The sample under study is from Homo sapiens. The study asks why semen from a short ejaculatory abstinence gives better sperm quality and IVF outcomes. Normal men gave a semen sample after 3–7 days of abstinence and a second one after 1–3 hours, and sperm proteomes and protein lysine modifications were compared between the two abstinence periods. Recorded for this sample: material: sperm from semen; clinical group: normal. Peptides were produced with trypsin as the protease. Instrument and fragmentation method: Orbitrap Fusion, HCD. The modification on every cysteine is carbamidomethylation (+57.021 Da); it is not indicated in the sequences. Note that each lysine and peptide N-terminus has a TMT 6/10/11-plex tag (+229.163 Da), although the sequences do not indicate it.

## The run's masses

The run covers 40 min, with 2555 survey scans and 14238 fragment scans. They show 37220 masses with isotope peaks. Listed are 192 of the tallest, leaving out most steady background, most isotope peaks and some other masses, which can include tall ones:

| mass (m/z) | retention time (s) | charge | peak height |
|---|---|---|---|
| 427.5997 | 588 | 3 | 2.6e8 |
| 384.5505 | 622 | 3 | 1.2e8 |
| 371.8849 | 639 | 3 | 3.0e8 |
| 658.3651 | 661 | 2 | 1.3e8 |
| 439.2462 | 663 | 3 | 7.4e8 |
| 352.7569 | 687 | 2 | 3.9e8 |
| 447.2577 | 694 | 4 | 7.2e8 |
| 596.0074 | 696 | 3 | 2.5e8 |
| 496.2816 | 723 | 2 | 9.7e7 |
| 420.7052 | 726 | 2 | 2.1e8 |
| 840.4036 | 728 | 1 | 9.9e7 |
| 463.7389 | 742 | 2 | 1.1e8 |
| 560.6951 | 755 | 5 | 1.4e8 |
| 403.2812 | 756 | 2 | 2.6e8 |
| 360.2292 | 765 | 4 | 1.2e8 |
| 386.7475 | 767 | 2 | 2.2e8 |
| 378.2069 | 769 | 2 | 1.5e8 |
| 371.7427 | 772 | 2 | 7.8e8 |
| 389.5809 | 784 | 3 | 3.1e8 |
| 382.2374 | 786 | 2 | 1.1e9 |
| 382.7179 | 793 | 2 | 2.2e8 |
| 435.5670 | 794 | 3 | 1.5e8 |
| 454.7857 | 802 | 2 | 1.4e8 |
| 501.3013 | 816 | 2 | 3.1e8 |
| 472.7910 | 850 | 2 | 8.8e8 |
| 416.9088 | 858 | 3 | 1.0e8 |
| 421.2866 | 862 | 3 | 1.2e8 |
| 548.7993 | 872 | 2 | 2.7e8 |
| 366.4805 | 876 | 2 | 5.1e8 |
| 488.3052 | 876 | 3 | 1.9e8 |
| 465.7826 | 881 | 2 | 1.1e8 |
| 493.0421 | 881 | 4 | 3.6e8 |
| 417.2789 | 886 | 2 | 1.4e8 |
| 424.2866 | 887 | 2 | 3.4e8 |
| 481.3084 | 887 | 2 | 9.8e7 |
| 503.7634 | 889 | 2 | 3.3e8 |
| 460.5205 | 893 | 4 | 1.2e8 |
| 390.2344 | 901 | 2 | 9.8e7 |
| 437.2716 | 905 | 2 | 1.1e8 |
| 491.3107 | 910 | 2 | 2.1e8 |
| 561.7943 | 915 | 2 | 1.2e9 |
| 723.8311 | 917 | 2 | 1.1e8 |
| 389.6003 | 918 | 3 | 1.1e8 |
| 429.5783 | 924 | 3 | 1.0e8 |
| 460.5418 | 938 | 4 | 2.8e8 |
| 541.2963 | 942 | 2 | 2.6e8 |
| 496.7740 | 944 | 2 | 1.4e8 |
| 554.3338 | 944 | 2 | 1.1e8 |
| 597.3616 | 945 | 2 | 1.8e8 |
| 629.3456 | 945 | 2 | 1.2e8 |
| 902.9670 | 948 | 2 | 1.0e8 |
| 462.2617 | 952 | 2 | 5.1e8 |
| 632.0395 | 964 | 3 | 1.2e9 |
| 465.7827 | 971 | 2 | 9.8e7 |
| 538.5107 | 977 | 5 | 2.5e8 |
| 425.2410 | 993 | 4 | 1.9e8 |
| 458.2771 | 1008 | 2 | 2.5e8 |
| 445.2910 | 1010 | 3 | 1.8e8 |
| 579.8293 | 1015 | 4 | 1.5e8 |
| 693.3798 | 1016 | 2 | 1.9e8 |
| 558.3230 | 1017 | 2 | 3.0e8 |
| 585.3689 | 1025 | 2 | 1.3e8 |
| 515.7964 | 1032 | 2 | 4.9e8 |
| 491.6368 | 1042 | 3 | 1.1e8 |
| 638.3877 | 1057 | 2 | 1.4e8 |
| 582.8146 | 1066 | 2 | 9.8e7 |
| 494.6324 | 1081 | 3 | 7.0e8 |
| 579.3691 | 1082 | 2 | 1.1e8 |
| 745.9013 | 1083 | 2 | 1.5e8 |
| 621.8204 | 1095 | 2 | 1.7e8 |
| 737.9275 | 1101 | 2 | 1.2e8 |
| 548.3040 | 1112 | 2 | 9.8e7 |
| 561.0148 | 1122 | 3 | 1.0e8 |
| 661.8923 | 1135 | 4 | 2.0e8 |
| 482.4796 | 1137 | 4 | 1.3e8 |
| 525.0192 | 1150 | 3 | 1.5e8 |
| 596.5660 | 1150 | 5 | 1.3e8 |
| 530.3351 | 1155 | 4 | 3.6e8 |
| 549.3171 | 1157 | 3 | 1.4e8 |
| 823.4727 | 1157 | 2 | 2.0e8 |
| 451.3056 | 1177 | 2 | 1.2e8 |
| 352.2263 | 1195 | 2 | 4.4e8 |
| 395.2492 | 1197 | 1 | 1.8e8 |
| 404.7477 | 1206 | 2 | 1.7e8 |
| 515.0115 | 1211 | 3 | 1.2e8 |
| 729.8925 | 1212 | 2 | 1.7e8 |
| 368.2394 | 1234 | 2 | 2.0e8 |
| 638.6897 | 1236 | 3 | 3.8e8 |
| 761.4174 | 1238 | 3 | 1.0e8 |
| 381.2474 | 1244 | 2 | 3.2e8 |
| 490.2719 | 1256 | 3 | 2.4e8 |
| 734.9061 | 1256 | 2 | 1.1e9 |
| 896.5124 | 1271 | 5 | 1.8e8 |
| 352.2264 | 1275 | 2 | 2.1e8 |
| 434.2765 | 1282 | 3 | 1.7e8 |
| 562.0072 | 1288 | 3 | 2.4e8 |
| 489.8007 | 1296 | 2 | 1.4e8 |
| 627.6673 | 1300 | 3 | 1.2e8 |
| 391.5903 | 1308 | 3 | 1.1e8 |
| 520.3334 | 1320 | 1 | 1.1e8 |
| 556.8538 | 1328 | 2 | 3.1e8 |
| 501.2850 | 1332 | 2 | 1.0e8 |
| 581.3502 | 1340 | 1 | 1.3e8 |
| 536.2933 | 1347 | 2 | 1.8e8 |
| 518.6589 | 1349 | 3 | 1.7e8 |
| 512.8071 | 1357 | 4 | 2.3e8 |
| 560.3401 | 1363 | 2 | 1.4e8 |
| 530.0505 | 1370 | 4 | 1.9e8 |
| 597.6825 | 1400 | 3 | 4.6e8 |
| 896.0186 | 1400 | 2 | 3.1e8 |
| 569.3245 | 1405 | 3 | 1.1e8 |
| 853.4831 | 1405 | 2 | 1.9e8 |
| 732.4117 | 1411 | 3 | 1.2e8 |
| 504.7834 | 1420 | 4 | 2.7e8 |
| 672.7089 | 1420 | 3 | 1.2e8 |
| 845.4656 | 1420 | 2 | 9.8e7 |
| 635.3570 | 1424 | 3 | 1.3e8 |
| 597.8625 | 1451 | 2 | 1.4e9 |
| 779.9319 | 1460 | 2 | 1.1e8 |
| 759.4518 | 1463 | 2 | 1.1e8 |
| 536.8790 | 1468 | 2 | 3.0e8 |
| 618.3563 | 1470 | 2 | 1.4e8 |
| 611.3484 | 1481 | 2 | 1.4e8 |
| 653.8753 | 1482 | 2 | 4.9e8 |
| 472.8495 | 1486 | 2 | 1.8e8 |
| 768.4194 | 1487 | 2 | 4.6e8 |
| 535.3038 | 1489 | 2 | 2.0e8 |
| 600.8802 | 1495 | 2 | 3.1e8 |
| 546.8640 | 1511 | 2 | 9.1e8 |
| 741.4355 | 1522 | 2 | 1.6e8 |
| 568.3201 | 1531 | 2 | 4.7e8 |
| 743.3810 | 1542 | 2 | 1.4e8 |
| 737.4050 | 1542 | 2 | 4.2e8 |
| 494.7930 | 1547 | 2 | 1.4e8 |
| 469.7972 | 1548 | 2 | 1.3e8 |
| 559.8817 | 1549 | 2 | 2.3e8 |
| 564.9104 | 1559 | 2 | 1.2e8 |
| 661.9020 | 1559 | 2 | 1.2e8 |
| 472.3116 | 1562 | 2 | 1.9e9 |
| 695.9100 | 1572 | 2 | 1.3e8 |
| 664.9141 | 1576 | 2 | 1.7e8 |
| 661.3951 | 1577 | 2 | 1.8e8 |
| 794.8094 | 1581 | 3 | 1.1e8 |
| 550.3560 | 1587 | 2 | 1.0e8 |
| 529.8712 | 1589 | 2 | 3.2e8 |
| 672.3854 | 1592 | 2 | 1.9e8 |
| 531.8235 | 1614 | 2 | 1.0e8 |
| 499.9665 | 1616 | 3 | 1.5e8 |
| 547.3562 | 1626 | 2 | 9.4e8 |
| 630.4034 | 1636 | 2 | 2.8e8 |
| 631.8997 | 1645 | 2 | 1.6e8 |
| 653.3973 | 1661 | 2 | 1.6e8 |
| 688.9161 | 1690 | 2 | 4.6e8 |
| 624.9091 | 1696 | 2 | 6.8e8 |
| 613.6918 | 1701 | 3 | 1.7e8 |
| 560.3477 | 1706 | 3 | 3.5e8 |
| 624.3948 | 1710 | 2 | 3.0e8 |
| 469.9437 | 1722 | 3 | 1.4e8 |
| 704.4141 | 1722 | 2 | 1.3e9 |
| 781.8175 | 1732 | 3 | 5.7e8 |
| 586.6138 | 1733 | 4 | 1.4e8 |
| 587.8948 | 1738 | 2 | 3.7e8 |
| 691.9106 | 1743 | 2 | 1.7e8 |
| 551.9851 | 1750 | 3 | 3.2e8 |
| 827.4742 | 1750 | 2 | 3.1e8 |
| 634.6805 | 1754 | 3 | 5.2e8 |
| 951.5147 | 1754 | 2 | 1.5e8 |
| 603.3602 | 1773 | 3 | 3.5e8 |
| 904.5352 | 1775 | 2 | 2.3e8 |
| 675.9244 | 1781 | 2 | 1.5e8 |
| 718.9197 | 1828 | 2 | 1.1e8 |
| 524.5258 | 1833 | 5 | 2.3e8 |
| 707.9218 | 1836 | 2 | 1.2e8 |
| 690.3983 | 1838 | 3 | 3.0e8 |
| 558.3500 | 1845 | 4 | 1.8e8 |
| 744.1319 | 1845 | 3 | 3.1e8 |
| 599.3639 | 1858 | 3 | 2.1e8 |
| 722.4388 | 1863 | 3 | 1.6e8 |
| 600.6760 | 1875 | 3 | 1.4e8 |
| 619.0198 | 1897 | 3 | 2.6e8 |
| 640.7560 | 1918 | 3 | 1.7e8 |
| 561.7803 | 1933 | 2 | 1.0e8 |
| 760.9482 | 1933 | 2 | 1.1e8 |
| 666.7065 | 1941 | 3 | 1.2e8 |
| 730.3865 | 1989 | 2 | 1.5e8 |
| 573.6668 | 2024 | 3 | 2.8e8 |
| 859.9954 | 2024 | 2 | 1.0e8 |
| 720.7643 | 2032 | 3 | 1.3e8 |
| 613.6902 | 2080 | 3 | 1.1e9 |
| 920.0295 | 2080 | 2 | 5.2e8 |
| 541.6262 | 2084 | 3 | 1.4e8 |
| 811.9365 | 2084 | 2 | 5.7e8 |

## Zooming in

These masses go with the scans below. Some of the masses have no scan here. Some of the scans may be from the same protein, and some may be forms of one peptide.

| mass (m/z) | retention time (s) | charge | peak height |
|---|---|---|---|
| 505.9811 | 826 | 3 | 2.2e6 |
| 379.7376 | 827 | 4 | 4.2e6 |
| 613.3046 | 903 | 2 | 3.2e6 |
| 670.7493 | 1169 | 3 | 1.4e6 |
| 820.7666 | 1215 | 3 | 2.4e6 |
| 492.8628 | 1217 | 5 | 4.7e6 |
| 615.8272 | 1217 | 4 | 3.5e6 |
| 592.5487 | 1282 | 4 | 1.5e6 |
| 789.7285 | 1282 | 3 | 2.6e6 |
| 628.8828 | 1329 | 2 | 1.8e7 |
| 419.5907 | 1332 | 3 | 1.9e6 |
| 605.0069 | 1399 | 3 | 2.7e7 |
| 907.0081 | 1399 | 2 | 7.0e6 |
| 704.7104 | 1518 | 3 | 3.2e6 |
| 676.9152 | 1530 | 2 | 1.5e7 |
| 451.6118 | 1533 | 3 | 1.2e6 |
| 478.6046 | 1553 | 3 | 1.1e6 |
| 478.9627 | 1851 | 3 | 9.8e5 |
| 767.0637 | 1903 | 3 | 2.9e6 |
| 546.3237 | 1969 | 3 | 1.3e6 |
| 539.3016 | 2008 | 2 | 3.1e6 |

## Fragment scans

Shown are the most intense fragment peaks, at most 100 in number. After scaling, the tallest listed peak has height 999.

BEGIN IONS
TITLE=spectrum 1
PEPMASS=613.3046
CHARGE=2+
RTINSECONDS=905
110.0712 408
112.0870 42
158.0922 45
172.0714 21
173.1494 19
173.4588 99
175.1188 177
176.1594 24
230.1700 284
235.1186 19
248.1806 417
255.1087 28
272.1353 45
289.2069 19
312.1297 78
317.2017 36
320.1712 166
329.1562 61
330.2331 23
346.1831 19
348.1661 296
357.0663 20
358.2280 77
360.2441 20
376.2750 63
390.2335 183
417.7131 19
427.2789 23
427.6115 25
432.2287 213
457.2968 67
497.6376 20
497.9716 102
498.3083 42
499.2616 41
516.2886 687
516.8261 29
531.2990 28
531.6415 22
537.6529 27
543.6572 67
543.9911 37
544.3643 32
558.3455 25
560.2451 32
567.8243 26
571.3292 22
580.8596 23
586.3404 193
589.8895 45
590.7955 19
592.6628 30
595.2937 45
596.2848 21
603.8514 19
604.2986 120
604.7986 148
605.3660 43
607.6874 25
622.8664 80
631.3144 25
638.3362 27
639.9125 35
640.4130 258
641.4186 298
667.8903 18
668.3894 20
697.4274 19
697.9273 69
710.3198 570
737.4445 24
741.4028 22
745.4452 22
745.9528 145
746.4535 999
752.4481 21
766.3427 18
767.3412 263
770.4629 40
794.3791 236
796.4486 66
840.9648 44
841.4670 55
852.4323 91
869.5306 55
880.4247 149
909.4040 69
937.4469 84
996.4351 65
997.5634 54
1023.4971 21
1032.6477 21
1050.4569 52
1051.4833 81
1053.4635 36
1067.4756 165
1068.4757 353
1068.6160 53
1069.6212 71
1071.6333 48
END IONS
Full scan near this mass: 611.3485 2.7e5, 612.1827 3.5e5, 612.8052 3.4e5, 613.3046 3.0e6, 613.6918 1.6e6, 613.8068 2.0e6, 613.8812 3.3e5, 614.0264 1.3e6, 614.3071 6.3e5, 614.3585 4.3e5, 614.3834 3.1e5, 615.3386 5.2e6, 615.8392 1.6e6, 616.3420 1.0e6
Sequence: SDYDGIGNR
Probability: 0.99
Annotation: 112.0870: imm. R-17 | 158.0922: y1-17 | 175.1188: y1 | 230.1700: cleaved tag | 272.1353: y2-17 | 289.2069: a1 | 317.2017: b1 | 329.1562: y3-17 | 346.1831: y3 | 432.2287: b2 | 499.2616: y5-17 | 516.2886: y5 | 595.2937: b3 | 604.2986: prec-18^2 | 604.7986: prec-18^2 iso1 | 631.3144: y6 | 710.3198: b4 | 767.3412: b5 | 794.3791: y7 | 852.4323: a6 | 880.4247: b6 | 909.4040: y8 | 937.4469: b7 | 1023.4971: a8 | 1051.4833: b8
Probably mixed in: QVEPPAK/2 at m/z 613.88, with 376.2750: y1 | 457.2968: b2 | 544.3643: y3 | 586.3404: b3 | 641.4186: y4 | 770.4629: y5 | 869.5306: y6

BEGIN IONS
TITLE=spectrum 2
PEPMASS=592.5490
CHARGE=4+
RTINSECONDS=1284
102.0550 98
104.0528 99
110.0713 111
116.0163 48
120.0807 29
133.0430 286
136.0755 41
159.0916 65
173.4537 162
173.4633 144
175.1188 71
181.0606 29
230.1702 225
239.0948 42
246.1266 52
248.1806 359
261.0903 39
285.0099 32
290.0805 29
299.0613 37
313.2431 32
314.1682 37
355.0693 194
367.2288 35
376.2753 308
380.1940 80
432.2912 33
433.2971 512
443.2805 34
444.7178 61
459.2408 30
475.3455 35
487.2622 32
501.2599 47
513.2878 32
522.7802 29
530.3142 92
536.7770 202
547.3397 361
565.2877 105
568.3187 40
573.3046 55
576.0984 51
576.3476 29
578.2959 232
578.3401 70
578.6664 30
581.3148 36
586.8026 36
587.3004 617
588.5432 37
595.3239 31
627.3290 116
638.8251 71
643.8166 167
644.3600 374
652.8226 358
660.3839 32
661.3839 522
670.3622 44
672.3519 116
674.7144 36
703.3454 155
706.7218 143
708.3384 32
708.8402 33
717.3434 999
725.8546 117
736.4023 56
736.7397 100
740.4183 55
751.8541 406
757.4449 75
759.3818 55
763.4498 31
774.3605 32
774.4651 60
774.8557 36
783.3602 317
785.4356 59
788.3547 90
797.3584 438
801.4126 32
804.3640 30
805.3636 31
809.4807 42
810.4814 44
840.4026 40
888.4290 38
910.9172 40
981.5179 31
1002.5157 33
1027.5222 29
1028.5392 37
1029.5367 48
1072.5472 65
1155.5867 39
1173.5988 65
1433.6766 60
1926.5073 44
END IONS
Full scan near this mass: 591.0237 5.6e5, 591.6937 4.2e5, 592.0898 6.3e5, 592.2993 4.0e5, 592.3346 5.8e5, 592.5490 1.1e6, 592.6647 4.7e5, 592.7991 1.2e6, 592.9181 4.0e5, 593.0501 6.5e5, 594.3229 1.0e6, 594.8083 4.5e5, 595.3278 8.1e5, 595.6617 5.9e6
Sequence: EREDEIATMECINNGK
Probability: 0.98
Annotation: 102.0550: imm. E | 104.0528: imm. M | 133.0430: imm. C(cam) | 230.1702: cleaved tag | 261.0903: internal-ME | 290.0805: internal-EC | 314.1682: b3-17^2 | 376.2753: y1 | 380.1940: b4^2 | 433.2971: y2 | 444.7178: b5^2 | 459.2408: y6-17^2 | 501.2599: b6^2 | 530.3142: y3-17 | 536.7770: b7^2 | 547.3397: y3 | 578.2959: b8-18^2 | 587.3004: b8^2 | 627.3290: b3-17 | 643.8166: b9-18^2 | 644.3600: b3 | 652.8226: b9^2 | 661.3839: y4 | 708.3384: b10-18^2 | 708.8402: b10-18^2 iso1 | 717.3434: b10^2 | 757.4449: y5-17 | 759.3818: b4 | 774.4651: y5 | 788.3547: b11-18^2 | 797.3584: b11^2 | 888.4290: b5 | 910.9172: b13^2 | 1072.5472: b7 | 1155.5867: b8-18 | 1173.5988: b8 | 1433.6766: b10

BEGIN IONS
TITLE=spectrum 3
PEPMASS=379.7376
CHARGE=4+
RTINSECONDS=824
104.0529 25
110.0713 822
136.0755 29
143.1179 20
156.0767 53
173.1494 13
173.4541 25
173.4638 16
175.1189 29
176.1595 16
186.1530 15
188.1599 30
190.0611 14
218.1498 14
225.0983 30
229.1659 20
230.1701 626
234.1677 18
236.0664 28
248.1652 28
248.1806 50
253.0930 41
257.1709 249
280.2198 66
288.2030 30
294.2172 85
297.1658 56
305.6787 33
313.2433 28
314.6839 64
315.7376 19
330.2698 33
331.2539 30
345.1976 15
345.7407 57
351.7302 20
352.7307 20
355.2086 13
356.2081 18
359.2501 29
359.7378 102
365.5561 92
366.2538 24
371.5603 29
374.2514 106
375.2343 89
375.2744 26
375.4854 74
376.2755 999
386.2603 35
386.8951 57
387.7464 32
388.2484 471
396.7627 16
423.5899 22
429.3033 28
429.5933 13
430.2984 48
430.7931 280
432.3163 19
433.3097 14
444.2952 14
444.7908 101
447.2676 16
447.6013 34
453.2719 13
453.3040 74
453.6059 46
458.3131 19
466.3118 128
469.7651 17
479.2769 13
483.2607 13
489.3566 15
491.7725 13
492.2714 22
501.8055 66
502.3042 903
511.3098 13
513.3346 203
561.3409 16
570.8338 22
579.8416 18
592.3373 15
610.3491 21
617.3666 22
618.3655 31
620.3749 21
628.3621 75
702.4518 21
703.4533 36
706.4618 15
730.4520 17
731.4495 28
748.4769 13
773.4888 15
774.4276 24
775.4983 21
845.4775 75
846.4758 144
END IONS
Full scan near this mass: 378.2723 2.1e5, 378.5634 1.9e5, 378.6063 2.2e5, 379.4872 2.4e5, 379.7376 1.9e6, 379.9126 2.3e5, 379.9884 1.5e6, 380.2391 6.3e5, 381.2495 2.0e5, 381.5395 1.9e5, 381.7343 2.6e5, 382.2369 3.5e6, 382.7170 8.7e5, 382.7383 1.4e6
Sequence: KMGIDHK
Probability: 0.99
Annotation: 104.0529: imm. M | 110.0713: imm. H | 225.0983: internal-DH-28 | 230.1701: cleaved tag | 253.0930: internal-DH | 257.1709: y2^2 | 294.2172: b1^2 | 305.6787: y3-18^2 | 314.6839: y3^2 | 359.2501: y1-17 | 359.7378: b2^2 | 375.2343: prec-18^4 | 375.4854: prec-18^4 iso1 | 376.2755: y1 | 388.2484: b3^2 | 444.7908: b4^2 | 502.3042: b5^2 | 513.3346: y2 | 570.8338: b6^2 | 610.3491: y3-18 | 628.3621: y3

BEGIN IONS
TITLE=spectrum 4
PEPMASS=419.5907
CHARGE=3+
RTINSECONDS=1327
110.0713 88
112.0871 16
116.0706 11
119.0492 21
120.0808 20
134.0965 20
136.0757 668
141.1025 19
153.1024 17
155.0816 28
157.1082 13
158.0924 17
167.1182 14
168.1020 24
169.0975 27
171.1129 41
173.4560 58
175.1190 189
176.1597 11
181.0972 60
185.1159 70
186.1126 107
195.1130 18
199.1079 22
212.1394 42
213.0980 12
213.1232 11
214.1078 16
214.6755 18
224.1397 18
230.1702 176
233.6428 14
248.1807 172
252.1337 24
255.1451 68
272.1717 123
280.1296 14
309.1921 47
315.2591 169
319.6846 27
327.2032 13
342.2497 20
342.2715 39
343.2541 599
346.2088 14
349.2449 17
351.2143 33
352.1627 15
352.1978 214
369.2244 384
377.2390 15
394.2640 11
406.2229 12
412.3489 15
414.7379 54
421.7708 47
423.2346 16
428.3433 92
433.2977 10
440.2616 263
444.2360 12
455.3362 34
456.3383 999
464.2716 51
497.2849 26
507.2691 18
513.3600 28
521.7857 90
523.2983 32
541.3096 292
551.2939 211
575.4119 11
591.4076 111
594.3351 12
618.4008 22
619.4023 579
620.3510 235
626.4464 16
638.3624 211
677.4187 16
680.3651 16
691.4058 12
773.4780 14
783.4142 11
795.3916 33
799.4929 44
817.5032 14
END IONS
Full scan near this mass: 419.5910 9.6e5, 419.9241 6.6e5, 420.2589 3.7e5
Sequence: IIYPTAPPR
Probability: 0.99
Annotation: 112.0871: imm. R-17 | 136.0757: imm. Y | 141.1025: internal-AP-28 | 157.1082: y1-18 | 158.0924: y1-17 | 167.1182: internal-PP-28 | 169.0975: internal-AP | 171.1129: internal-PT-28 | 175.1190: y1 | 181.0972: internal-PT-18 | 185.1159: y3^2 | 195.1130: internal-PP | 199.1079: internal-PT | 230.1702: cleaved tag | 255.1451: y2-17 | 272.1717: y2 | 315.2591: a1 | 319.6846: y6^2 | 343.2541: b1 | 351.2143: y3-18 | 352.1978: y3-17 | 369.2244: y3 | 423.2346: y4-17 | 428.3433: a2 | 440.2616: y4 | 456.3383: b2 | 523.2983: y5-18 | 541.3096: y5 | 591.4076: a3 | 619.4023: b3 | 620.3510: y6-18 | 638.3624: y6 | 783.4142: y7-18 | 799.4929: b5-18 | 817.5032: b5

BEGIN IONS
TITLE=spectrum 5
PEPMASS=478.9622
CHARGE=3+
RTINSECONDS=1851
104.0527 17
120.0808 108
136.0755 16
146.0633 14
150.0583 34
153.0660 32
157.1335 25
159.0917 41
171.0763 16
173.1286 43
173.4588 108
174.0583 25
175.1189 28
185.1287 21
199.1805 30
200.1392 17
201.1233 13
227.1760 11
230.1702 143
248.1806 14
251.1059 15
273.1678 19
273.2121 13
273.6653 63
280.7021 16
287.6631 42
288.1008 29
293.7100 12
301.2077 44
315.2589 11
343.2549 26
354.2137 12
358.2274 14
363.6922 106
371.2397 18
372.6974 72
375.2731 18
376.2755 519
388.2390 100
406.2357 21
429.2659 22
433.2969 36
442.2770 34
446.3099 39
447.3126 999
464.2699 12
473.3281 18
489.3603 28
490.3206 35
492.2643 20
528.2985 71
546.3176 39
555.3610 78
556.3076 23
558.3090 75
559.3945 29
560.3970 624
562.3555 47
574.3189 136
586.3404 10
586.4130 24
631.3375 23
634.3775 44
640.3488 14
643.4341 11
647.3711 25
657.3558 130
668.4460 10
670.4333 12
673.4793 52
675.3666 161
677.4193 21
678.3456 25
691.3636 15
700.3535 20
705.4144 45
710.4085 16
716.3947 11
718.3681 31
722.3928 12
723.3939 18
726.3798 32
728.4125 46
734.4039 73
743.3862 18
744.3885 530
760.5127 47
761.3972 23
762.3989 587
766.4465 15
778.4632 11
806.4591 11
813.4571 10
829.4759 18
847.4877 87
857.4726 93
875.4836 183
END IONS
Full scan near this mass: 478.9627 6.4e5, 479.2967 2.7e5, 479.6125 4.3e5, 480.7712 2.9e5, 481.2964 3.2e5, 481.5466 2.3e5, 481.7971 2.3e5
Sequence: ASWTSILAK
Probability: 0.99
Annotation: 157.1335: internal-LA-28 | 159.0917: imm. W | 173.1286: internal-SI-28 | 185.1287: internal-LA | 199.1805: internal-IL-28 | 201.1233: internal-SI | 227.1760: internal-IL | 230.1702: cleaved tag | 273.2121: a1 | 280.7021: y3^2 | 301.2077: b1 | 376.2755: y1 | 388.2390: b2 | 447.3126: y2 | 556.3076: b3-18 | 560.3970: y3 | 574.3189: b3 | 647.3711: a4 | 657.3558: b4-18 | 673.4793: y4 | 675.3666: b4 | 734.4039: a5 | 744.3885: b5-18 | 760.5127: y5 | 762.3989: b5 | 847.4877: a6 | 857.4726: b6-18 | 875.4836: b6

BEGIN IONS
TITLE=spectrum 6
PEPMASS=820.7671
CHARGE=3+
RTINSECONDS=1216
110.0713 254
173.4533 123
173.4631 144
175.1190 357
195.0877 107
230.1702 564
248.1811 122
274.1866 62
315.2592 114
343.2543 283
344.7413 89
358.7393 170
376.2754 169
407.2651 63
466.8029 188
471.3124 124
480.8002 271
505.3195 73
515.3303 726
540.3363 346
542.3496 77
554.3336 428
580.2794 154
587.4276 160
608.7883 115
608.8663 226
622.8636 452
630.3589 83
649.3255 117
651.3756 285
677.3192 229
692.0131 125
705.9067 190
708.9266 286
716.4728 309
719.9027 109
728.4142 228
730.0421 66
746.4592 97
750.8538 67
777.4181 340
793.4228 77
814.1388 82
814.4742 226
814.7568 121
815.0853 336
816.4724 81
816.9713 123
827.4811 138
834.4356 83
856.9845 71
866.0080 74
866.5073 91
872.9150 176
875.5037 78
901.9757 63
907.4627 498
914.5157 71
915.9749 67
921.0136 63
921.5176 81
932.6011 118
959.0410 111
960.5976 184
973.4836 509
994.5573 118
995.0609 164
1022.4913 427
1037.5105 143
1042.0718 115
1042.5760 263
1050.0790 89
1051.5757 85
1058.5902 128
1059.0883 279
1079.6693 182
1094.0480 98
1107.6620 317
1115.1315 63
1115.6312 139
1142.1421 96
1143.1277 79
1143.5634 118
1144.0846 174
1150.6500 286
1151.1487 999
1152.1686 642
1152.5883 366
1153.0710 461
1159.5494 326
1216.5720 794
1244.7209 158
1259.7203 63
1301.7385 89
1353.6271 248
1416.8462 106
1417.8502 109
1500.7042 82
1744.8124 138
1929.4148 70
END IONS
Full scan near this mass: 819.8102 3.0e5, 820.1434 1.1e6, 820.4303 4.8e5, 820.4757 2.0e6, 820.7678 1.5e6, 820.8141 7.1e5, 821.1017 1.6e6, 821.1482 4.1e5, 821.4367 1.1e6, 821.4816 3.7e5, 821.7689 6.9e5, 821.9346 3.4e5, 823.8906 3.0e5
Sequence: KEPFFHGHDNYDQLVR
Probability: 0.99
Annotation: 110.0713: imm. H | 175.1190: y1 | 195.0877: internal-HG | 230.1702: cleaved tag | 274.1866: y2 | 358.7393: b2^2 | 407.2651: b3^2 | 480.8002: b4^2 | 515.3303: y4 | 554.3336: b5^2 | 580.2794: y9^2 | 587.4276: b1 | 608.7883: y10^2 | 622.8636: b6^2 | 630.3589: y5 | 651.3756: b7^2 | 677.3192: y11^2 | 716.4728: b2 | 719.9027: b8^2 | 750.8538: y12^2 | 777.4181: b9^2 | 793.4228: y6 | 814.7568: prec-18^3 | 815.0853: prec-17^3 | 834.4356: b10^2 | 872.9150: y14^2 | 907.4627: y7 | 915.9749: b11^2 | 932.6011: a4 | 960.5976: b4 | 973.4836: b12^2 | 1022.4913: y8 | 1037.5105: b13^2 | 1079.6693: a5 | 1094.0480: b14^2 | 1107.6620: b5 | 1159.5494: y9 | 1216.5720: y10 | 1244.7209: b6 | 1301.7385: b7 | 1353.6271: y11 | 1500.7042: y12 | 1744.8124: y14
Probably mixed in: IQAGEVSQPSKEQLEK/3 at m/z 820.14, with 376.2754: y1 | 471.3124: b2 | 505.3195: y2 | 542.3496: b3 | 728.4142: b5 | 746.4592: y4 | 827.4811: b6 | 875.5037: y5 | 914.5157: b7 | 1042.5760: b8 | 1416.8462: y8

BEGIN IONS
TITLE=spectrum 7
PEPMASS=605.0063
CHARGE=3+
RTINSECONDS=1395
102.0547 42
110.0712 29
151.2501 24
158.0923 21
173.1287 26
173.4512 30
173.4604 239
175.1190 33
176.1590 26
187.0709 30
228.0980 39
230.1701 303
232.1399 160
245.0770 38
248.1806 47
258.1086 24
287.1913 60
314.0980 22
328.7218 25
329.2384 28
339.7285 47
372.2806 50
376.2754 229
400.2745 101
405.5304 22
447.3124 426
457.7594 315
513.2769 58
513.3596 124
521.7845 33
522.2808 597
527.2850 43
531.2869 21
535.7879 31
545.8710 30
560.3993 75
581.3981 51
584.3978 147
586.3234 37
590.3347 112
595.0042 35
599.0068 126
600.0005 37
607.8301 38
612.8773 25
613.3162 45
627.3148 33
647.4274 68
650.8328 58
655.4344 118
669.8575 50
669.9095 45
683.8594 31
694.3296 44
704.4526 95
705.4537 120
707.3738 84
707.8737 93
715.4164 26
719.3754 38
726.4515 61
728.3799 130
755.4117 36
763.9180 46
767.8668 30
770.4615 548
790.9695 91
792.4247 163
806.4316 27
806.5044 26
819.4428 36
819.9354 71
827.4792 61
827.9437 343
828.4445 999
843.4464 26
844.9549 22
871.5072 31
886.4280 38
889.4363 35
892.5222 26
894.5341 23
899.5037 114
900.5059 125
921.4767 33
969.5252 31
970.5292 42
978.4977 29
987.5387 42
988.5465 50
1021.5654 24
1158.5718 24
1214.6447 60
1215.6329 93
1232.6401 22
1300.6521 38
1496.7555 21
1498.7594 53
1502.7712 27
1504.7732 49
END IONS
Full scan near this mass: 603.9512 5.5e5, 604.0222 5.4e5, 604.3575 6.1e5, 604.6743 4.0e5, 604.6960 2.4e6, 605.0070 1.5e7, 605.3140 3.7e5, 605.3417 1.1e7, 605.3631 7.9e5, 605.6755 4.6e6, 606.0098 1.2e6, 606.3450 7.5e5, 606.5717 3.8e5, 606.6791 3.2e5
Sequence: GILAADESTGSIAK plus a sodium ion in place of a proton (+21.982 Da), site not determined
Probability: 0.90
Annotation: 230.1701: cleaved tag | 258.1086: internal-AAD | 287.1913: b1 | 372.2806: a2 | 376.2754: y1 | 400.2745: b2 | 447.3124: y2 | 513.2769: y8-18^2 | 513.3596: b3 | 522.2808: y8^2 | 560.3993: y3 | 584.3978: b4 | 599.0068: prec-18^3 | 647.4274: y4 | 650.8328: y11^2 | 655.4344: b5 | 704.4526: y5 | 707.3738: y12^2 | 707.8737: y12^2 iso1 | 755.4117: y13-17^2 | 763.9180: y13^2 | 770.4615: b6 | 892.5222: y7 | 921.4767: b7 | 1158.5718: y9 | 1300.6521: y11

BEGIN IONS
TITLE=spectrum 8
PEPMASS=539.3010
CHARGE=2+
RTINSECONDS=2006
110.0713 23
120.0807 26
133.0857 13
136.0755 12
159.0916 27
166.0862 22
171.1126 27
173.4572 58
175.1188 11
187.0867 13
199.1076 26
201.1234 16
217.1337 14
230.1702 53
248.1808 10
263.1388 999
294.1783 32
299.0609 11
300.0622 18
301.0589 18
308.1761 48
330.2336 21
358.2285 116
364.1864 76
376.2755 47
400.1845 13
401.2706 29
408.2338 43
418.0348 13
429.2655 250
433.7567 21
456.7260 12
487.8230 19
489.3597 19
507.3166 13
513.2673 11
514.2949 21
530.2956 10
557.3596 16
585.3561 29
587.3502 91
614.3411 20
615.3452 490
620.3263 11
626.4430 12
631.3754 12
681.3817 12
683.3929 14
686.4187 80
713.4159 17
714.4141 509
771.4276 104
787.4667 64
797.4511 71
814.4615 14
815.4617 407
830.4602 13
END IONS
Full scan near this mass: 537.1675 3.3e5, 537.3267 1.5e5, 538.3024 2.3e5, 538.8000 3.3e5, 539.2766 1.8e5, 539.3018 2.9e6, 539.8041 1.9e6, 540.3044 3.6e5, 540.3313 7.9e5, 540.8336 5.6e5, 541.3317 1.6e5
Sequence: QAWVTPF
Probability: 0.99
Annotation: 120.0807: imm. F | 159.0916: imm. W | 166.0862: y1 | 171.1126: internal-TP-28 | 199.1076: internal-TP | 201.1234: internal-VT | 230.1702: cleaved tag | 263.1388: y2 | 330.2336: a1 | 358.2285: b1 | 364.1864: y3 | 401.2706: a2 | 429.2655: b2 | 530.2956: prec-18^2 | 587.3502: a3 | 615.3452: b3 | 686.4187: a4 | 714.4141: b4 | 787.4667: a5 | 797.4511: b5-18 | 815.4617: b5

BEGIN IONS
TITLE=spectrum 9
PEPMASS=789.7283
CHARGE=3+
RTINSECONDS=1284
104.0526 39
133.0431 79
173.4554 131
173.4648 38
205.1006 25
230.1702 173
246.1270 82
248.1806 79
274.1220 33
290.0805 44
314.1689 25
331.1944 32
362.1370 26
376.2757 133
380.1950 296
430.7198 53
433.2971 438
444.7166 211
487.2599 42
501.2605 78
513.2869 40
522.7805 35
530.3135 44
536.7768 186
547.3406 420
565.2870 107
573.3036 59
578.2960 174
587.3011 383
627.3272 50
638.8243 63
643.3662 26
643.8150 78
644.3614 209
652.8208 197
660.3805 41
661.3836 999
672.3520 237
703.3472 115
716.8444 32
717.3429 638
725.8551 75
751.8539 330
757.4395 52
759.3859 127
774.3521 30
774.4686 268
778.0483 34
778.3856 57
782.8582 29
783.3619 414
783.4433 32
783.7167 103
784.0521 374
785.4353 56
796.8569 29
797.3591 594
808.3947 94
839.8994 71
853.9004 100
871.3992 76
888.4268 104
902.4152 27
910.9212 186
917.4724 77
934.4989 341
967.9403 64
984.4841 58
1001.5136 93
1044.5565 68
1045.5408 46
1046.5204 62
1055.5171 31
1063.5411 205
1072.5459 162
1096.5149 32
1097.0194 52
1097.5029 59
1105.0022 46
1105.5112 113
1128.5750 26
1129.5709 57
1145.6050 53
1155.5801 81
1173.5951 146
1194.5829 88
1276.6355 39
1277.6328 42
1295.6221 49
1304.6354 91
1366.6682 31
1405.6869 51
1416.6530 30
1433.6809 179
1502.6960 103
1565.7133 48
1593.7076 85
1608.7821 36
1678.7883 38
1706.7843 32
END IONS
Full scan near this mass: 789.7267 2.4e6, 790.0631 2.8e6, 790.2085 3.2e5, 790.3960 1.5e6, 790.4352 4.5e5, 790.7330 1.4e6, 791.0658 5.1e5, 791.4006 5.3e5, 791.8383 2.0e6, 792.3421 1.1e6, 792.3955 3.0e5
Same neutral mass as scan 2, at another charge and at about the same time. The peaks in common include scan 2's b10^2, b11^2, b13^2, y1, y2, y3, y4 and y5.
Sequence: EREDEIATMECINNGK
Probability: 0.85
Other contenders: REEDEIATMECINNGK [0.10]
Annotation under the best match: 104.0526: imm. M | 133.0431: imm. C(cam) | 230.1702: cleaved tag | 246.1270: internal-CI-28 | 274.1220: internal-CI | 290.0805: internal-EC | 314.1689: b3-17^2 | 331.1944: y4^2 | 362.1370: internal-TME | 376.2757: y1 | 380.1950: b4^2 | 433.2971: y2 | 444.7166: b5^2 | 501.2605: b6^2 | 530.3135: y3-17 | 536.7768: b7^2 | 547.3406: y3 | 578.2960: b8-18^2 | 587.3011: b8^2 | 627.3272: b3-17 | 643.8150: b9-18^2 | 644.3614: b3 | 652.8208: b9^2 | 661.3836: y4 | 717.3429: b10^2 | 757.4395: y5-17 | 759.3859: b4 | 774.4686: y5 | 783.7167: prec-18^3 | 784.0521: prec-17^3 | 797.3591: b11^2 | 853.9004: b12^2 | 871.3992: b5-17 | 888.4268: b5 | 902.4152: b13-17^2 | 910.9212: b13^2 | 917.4724: y6-17 | 934.4989: y6 | 967.9403: b14^2 | 984.4841: b6-17 | 1001.5136: b6 | 1044.5565: a7 | 1046.5204: y7-17 | 1055.5171: b7-17 | 1063.5411: y7 | 1072.5459: b7 | 1145.6050: a8 | 1155.5801: b8-18 | 1173.5951: b8 | 1194.5829: y8 | 1276.6355: a9 | 1277.6328: a9 iso1 | 1295.6221: y9 | 1304.6354: b9 | 1366.6682: y10 | 1405.6869: a10 | 1416.6530: b10-17 | 1433.6809: b10 | 1565.7133: a11 | 1593.7076: b11 | 1608.7821: y12 | 1678.7883: a12 | 1706.7843: b12

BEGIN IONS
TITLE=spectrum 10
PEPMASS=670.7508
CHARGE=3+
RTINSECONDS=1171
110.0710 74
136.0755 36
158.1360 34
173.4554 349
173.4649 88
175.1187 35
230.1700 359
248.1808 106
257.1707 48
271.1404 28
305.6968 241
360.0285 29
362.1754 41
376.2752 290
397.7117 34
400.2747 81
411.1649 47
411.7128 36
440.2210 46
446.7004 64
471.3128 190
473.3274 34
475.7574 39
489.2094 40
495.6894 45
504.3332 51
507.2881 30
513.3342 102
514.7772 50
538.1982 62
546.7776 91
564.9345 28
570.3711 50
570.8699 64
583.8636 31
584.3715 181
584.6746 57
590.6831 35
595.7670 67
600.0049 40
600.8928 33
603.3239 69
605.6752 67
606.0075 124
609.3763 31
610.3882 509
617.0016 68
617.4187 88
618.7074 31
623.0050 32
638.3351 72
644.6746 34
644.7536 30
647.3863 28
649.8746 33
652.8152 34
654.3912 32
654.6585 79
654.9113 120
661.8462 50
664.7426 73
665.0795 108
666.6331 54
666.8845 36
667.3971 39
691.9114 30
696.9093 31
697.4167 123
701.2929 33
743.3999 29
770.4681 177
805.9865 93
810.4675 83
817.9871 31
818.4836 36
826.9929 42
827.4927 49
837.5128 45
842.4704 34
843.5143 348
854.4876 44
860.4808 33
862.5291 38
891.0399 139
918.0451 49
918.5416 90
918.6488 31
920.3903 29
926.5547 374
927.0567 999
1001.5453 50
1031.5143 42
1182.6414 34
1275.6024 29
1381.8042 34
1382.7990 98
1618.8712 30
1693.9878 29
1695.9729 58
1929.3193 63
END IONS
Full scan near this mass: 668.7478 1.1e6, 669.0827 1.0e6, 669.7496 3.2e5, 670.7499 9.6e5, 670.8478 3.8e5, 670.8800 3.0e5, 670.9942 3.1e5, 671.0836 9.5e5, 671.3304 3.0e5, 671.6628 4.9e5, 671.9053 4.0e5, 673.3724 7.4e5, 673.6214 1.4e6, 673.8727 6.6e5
Sequence: GLAPQNKPELQK
Probability: 0.99
Annotation: 230.1700: cleaved tag | 376.2752: y1 | 400.2747: b2 | 471.3128: b3 | 504.3332: y2 | 584.3715: b7^2 | 600.8928: y6^2 | 617.4187: y3 | 664.7426: prec-18^3 | 665.0795: prec-17^3 | 697.4167: b9^2 | 770.4681: y9^2 | 805.9865: y10^2 | 810.4675: b6 | 817.9871: b11^2 | 818.4836: b11^2 iso1 | 843.5143: y5 | 862.5291: y11^2

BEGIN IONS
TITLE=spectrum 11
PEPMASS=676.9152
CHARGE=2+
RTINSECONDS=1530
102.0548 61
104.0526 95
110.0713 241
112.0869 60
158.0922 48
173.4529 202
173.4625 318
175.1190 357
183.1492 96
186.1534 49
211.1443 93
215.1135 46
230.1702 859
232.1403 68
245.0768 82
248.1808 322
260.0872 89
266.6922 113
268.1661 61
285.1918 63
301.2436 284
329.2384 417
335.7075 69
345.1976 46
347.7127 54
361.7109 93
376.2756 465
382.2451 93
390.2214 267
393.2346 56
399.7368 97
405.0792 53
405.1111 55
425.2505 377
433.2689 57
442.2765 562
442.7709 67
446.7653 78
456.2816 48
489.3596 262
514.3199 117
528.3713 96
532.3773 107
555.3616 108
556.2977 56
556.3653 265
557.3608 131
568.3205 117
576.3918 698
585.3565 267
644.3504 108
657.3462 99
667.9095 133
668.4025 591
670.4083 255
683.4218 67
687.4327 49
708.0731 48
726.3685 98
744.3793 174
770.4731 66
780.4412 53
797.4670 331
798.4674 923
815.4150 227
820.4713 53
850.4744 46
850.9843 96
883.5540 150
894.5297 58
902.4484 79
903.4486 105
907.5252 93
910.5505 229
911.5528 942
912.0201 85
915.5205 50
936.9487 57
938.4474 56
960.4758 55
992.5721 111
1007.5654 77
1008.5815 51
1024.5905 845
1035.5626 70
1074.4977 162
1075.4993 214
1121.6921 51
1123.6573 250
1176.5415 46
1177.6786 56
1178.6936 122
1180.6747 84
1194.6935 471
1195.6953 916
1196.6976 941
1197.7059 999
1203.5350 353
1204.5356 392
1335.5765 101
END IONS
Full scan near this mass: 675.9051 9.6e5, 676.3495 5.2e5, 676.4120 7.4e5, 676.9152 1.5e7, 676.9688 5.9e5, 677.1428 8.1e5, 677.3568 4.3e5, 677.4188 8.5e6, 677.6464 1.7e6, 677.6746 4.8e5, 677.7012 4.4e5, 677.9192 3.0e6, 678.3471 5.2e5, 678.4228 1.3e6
Sequence: VNLNQIPLGR
Probability: 0.99
Annotation: 112.0869: imm. R-17 | 158.0922: y1-17 | 175.1190: y1 | 215.1135: y2-17 | 230.1702: cleaved tag | 232.1403: y2 | 268.1661: internal-PLG | 301.2436: a1 | 329.2384: b1 | 425.2505: y4-17 | 442.2765: y4 | 528.3713: a3 | 555.3616: y5 | 556.3653: b3 | 667.9095: prec-18^2 | 668.4025: prec-17^2 | 670.4083: b4 | 683.4218: y6 | 770.4731: a5 | 797.4670: y7 | 798.4674: b5 | 883.5540: a6 | 894.5297: b6-17 | 910.5505: y8 | 911.5528: b6 | 1007.5654: y9-17 | 1024.5905: y9 | 1121.6921: b8

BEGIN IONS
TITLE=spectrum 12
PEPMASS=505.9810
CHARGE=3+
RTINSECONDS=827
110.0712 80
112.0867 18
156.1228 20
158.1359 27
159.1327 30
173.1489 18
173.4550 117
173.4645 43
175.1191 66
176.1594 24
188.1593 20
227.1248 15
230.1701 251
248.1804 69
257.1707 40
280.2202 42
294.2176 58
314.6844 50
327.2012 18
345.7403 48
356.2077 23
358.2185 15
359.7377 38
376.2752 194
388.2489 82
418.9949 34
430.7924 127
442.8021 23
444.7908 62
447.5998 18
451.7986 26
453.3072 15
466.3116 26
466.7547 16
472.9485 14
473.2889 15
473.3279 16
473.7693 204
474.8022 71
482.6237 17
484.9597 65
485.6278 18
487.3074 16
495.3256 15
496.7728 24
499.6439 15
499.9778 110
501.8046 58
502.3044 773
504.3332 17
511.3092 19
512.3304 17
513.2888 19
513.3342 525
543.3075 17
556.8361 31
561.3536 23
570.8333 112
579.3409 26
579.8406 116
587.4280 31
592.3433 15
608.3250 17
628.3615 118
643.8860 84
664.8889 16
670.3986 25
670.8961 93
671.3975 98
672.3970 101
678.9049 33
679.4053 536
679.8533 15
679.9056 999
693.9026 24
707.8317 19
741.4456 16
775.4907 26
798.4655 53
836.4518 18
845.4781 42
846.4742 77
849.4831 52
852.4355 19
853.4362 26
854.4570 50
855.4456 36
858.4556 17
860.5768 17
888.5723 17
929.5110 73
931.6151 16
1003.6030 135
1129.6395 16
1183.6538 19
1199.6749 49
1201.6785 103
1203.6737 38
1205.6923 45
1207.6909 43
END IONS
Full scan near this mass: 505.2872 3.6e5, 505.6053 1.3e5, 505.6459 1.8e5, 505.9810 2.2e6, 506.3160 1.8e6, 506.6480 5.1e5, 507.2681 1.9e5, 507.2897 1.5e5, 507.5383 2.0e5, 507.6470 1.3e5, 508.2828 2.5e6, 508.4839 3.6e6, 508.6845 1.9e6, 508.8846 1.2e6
Same neutral mass as scan 3, at another charge and at about the same time. Shared peaks include scan 3's b4^2, b5^2, b6^2, y1, y2, y2^2, y3 and y3^2.
Sequence: KMGIDHK
Probability: 0.99
Annotation: 110.0712: imm. H | 230.1701: cleaved tag | 257.1707: y2^2 | 294.2176: b1^2 | 314.6844: y3^2 | 359.7377: b2^2 | 376.2752: y1 | 388.2489: b3^2 | 444.7908: b4^2 | 495.3256: y2-18 | 499.9778: prec-18^3 | 502.3044: b5^2 | 513.3342: y2 | 570.8333: b6^2 | 587.4280: b1 | 628.3615: y3 | 741.4456: y4 | 775.4907: b3 | 798.4655: y5 | 860.5768: a4 | 888.5723: b4 | 929.5110: y6 | 1003.6030: b5

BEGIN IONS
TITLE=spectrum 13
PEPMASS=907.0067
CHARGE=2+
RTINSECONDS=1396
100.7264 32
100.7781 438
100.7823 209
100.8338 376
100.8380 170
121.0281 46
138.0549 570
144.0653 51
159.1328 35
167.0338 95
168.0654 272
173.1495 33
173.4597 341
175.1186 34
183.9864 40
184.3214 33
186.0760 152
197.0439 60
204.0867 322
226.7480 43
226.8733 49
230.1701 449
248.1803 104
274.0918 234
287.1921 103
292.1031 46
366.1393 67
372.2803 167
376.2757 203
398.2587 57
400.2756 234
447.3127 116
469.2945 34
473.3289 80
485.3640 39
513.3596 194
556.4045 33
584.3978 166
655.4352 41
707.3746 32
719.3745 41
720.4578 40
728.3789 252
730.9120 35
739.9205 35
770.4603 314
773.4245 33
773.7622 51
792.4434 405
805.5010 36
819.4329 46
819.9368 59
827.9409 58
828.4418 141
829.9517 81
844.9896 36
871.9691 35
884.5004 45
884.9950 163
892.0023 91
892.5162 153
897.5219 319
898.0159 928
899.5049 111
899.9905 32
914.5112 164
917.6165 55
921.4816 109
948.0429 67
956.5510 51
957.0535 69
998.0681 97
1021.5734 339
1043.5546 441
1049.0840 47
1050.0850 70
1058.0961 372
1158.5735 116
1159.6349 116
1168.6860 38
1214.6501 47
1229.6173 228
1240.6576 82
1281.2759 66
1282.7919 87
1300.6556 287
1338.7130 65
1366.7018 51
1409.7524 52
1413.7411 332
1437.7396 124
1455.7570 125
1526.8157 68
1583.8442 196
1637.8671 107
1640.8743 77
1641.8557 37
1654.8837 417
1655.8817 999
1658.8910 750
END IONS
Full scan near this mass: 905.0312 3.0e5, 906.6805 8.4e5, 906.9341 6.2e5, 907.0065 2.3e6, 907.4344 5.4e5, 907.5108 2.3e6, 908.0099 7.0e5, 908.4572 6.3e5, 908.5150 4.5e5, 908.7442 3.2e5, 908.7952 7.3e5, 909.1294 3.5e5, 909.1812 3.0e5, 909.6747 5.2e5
Same neutral mass as scan 7, in a different charge state and at about the same time. A modification may sit on another residue here, which would move the fragments between the two sites. The peaks in common include scan 7's b4, b5, b7, y1, y2, y9, y11 and y12^2.
Sequence: GILAADESTGSIAK with a sodium ion in place of a proton (+21.982 Da); the site is not settled
Probability: 0.90
Annotation: 230.1701: cleaved tag | 287.1921: b1 | 372.2803: a2 | 376.2757: y1 | 400.2756: b2 | 447.3127: y2 | 485.3640: a3 | 513.3596: b3 | 556.4045: a4 | 584.3978: b4 | 655.4352: b5 | 707.3746: y12^2 | 792.4434: b6 | 805.5010: y6 | 921.4816: b7 | 1021.5734: y8 | 1158.5735: y9 | 1229.6173: y10 | 1300.6556: y11 | 1338.7130: a12 | 1366.7018: b12 | 1409.7524: a13 | 1413.7411: y12 | 1437.7396: b13 | 1526.8157: y13

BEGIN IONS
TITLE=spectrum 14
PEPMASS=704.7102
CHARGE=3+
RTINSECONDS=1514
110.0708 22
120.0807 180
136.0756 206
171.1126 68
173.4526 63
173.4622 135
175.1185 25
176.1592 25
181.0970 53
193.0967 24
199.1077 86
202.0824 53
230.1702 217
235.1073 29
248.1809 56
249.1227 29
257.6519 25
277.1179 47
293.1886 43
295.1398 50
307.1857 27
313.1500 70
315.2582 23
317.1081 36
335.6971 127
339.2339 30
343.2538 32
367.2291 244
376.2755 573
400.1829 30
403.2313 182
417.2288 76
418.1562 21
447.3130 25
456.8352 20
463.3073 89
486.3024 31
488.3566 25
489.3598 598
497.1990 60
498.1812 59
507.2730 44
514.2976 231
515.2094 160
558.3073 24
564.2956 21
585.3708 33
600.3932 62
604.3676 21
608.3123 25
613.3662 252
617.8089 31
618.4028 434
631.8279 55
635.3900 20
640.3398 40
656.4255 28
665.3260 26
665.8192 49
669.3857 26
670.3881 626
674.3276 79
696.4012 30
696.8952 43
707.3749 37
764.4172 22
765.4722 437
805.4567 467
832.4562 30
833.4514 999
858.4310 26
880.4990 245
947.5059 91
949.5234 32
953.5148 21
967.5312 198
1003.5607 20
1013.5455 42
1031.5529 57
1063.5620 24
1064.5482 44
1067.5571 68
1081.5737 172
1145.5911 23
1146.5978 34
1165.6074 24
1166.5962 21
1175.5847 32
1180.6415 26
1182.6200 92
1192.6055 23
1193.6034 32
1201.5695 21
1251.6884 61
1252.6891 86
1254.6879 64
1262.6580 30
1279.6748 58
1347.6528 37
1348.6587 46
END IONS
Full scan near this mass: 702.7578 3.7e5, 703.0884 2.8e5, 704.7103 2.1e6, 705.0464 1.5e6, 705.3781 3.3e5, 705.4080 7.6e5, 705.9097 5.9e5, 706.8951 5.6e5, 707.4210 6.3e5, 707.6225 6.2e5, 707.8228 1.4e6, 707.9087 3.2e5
Sequence: HFVGYPTNSDFELK
Probability: 0.99
Annotation: 110.0708: imm. H | 120.0807: imm. F | 136.0756: imm. Y | 171.1126: internal-PT-28 | 181.0970: internal-PT-18 | 199.1077: internal-PT | 202.0824: internal-NS | 230.1702: cleaved tag | 249.1227: internal-FE-28 | 257.6519: b2^2 | 277.1179: internal-FE | 295.1398: internal-PTN-18 | 307.1857: b3^2 | 313.1500: internal-PTN | 317.1081: internal-NSD | 335.6971: b4^2 | 339.2339: a1 | 367.2291: b1 | 376.2755: y1 | 400.1829: internal-PTNS | 417.2288: b5^2 | 418.1562: internal-TNSD | 486.3024: a2 | 489.3598: y2 | 507.2730: b7-18^2 | 514.2976: b2 | 515.2094: internal-PTNSD | 564.2956: b8-18^2 | 585.3708: a3 | 600.3932: y3-18 | 613.3662: b3 | 618.4028: y3 | 631.8279: y9-17^2 | 640.3398: y9^2 | 665.3260: b10-18^2 | 665.8192: b10-17^2 | 670.3881: b4 | 674.3276: b10^2 | 765.4722: y4 | 805.4567: a5 | 833.4514: b5 | 880.4990: y5 | 949.5234: y6-18 | 967.5312: y6 | 1003.5607: a7 | 1013.5455: b7-18 | 1031.5529: b7 | 1063.5620: y7-18 | 1064.5482: y7-17 | 1081.5737: y7 | 1145.5911: b8 | 1182.6200: y8 | 1262.6580: y9-17 | 1279.6748: y9 | 1347.6528: b10 | 1348.6587: b10 iso1

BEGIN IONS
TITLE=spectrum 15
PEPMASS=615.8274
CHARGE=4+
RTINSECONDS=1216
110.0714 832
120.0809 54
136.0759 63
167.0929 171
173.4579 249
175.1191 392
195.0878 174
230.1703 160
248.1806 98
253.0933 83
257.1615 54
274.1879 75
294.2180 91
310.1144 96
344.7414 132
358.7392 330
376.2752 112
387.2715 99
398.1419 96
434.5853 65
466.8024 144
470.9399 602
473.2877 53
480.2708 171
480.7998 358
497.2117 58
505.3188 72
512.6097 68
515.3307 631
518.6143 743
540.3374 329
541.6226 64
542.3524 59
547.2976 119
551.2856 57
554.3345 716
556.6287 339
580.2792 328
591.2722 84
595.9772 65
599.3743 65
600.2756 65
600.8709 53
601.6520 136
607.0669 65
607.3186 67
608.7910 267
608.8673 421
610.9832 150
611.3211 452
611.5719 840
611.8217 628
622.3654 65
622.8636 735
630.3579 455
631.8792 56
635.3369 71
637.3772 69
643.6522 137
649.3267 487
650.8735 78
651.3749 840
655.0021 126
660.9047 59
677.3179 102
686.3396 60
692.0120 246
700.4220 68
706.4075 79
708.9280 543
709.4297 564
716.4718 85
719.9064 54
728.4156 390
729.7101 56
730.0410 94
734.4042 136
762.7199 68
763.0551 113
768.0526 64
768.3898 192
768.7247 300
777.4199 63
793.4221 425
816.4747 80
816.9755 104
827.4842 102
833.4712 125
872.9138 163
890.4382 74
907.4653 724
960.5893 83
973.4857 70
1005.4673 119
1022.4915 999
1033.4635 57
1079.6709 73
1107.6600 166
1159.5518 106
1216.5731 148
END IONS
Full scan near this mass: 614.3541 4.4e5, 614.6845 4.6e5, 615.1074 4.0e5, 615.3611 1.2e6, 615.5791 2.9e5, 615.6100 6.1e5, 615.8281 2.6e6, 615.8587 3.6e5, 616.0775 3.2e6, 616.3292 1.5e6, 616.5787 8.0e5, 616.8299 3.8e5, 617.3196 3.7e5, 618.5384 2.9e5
The same neutral mass as scan 6, in a different charge state and at about the same time. The peaks in common include scan 6's y7, y8, y9, y9^2, y10, y10^2, y11^2 and y14^2.
Sequence: KEPFFHGHDNYDQLVR
Probability: 0.99
Annotation: 110.0714: imm. H | 120.0809: imm. F | 136.0759: imm. Y | 167.0929: internal-HG-28 | 175.1191: y1 | 195.0878: internal-HG | 230.1703: cleaved tag | 253.0933: internal-HD | 257.1615: y2-17 | 274.1879: y2 | 294.2180: b1^2 | 310.1144: internal-GHD | 358.7392: b2^2 | 387.2715: y3 | 434.5853: b7^3 | 480.2708: b8^3 | 480.7998: b4^2 | 515.3307: y4 | 518.6143: b9^3 | 554.3345: b5^2 | 556.6287: b10^3 | 580.2792: y9^2 | 600.2756: y10-17^2 | 608.7910: y10^2 | 610.9832: b11^3 | 611.3211: prec-18^4 | 611.5719: prec-17^4 | 611.8217: prec-17^4 iso1 | 622.8636: b6^2 | 630.3579: y5 | 649.3267: b12^3 | 651.3749: b7^2 | 677.3179: y11^2 | 692.0120: b13^3 | 716.4718: b2 | 719.9064: b8^2 | 729.7101: b14^3 | 730.0410: b14^3 iso1 | 777.4199: b9^2 | 793.4221: y6 | 872.9138: y14^2 | 890.4382: y7-17 | 907.4653: y7 | 960.5893: b4 | 973.4857: b12^2 | 1005.4673: y8-17 | 1022.4915: y8 | 1079.6709: a5 | 1107.6600: b5 | 1159.5518: y9 | 1216.5731: y10
Probably mixed in: IQAGEVSQPSKEQLEK/4 at m/z 615.36, with 376.2752: y1 | 505.3188: y2 | 542.3524: b3 | 599.3743: b4 | 728.4156: b5 | 827.4842: b6

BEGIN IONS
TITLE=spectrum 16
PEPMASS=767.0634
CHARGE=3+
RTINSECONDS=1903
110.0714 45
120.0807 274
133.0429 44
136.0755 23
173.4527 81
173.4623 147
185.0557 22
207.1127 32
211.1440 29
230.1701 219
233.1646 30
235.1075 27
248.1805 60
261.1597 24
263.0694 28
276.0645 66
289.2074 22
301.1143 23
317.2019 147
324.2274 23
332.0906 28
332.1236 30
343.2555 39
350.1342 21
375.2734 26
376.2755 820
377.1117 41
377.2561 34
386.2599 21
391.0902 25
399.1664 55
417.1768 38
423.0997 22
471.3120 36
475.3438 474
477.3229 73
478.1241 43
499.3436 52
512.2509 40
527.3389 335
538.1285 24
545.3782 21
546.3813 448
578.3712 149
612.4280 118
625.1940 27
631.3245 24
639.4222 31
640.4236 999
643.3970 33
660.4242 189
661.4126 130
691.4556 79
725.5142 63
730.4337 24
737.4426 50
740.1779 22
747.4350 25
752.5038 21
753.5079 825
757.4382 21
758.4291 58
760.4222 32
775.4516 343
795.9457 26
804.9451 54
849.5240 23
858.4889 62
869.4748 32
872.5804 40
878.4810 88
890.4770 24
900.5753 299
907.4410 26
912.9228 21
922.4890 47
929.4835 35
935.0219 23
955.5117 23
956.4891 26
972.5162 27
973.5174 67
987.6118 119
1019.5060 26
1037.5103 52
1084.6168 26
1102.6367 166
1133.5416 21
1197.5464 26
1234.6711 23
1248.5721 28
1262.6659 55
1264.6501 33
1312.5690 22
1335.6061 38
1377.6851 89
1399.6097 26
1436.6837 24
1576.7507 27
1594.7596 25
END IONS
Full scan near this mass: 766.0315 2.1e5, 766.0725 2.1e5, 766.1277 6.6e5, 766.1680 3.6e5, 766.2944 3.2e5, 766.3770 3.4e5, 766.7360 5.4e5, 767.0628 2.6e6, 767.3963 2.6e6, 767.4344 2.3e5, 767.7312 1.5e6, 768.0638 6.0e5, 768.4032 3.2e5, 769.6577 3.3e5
Sequence: SPLIIFSDCDM(+15.99)N(+0.98)NAVK
Probability: 0.70
Other contenders: SPLIIFSDCDM(+15.99)NN(+0.98)AVK [0.25]
Annotation under the best match: 120.0807: imm. F | 133.0429: imm. C(cam) | 207.1127: internal-FS-28 | 211.1440: internal-PL | 230.1701: cleaved tag | 233.1646: internal-IF-28 | 235.1075: internal-FS | 261.1597: internal-IF | 263.0694: internal-DM(+15.99) | 276.0645: internal-DC | 289.2074: a1 | 301.1143: internal-N(+0.98)NA | 317.2019: b1 | 324.2274: internal-PLI | 332.1236: internal-FSD-18 | 350.1342: internal-FSD | 376.2755: y1 | 377.1117: internal-M(+15.99)N(+0.98)N | 386.2599: a2 | 391.0902: internal-DCD | 423.0997: internal-CDM(+15.99) | 475.3438: y2 | 478.1241: internal-SDCD | 499.3436: a3 | 527.3389: b3 | 538.1285: internal-DCDM(+15.99) | 546.3813: y3 | 612.4280: a4 | 640.4236: b4 | 643.3970: y4-17 | 660.4242: y4 | 725.5142: a5 | 753.5079: b5 | 758.4291: y5-17 | 775.4516: y5 | 858.4889: y6-64 | 872.5804: a6 | 900.5753: b6 | 922.4890: y6 | 973.5174: y7-64 | 987.6118: b7 | 1019.5060: y7-18 | 1037.5103: y7 | 1084.6168: b8-18 | 1102.6367: b8 | 1133.5416: y8-64 | 1197.5464: y8 | 1234.6711: a9 | 1248.5721: y9-64 | 1262.6659: b9 | 1312.5690: y9 | 1335.6061: y10-64 | 1377.6851: b10 | 1399.6097: y10

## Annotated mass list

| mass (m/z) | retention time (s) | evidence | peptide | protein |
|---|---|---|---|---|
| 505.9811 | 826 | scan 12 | KMGIDHK | RTCB |
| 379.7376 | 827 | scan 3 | KMGIDHK | RTCB |
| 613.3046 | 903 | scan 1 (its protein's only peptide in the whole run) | SDYDGIGNR | DDX3Y (rests on one peptide) |
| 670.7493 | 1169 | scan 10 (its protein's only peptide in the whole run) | GLAPQNKPELQK | FAM107B (rests on one peptide) |
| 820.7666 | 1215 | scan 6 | KEPFFHGHDNYDQLVR | CSNK2A1 |
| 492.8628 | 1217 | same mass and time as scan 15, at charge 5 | KEPFFHGHDNYDQLVR | CSNK2A1 |
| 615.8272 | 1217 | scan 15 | KEPFFHGHDNYDQLVR | CSNK2A1 |
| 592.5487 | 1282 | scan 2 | EREDEIATMECINNGK | ALDH9A1 |
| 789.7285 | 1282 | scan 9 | EREDEIATMECINNGK | ALDH9A1 |
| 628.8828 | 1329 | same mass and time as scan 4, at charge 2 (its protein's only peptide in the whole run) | IIYPTAPPR | LYPLAL1 (rests on one peptide) |
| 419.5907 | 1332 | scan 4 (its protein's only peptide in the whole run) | IIYPTAPPR | LYPLAL1 (rests on one peptide) |
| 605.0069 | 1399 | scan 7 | GILAADESTGSIAK with a sodium ion in place of a proton (+21.982 Da) (unlocalised) | ALDOA |
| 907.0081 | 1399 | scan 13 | GILAADESTGSIAK and a sodium ion in place of a proton (+21.982 Da), position not fixed by the fragments | ALDOA |
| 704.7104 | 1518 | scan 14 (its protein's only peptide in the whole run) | HFVGYPTNSDFELK | PTGR1 (rests on one peptide) |
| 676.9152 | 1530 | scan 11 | VNLNQIPLGR | SPRYD7 |
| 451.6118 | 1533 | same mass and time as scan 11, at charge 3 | VNLNQIPLGR | SPRYD7 |
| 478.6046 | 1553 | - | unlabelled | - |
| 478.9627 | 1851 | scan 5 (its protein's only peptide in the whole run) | ASWTSILAK | TBC1D13 (rests on one peptide) |
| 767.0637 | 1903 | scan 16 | SPLIIFSDCDM(+15.99)N(+0.98)NAVK (site uncertain) | ALDH9A1 |
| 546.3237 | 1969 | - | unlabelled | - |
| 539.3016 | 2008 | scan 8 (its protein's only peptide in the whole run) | QAWVTPF | ACADS (rests on one peptide) |

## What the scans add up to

- Scans 2, 9 and 16: 2 peptides of 4-trimethylaminobutyraldehyde dehydrogenase (ALDH9A1, P49189). These scans cover residues 86-101 and 259-274 of its 494 residues.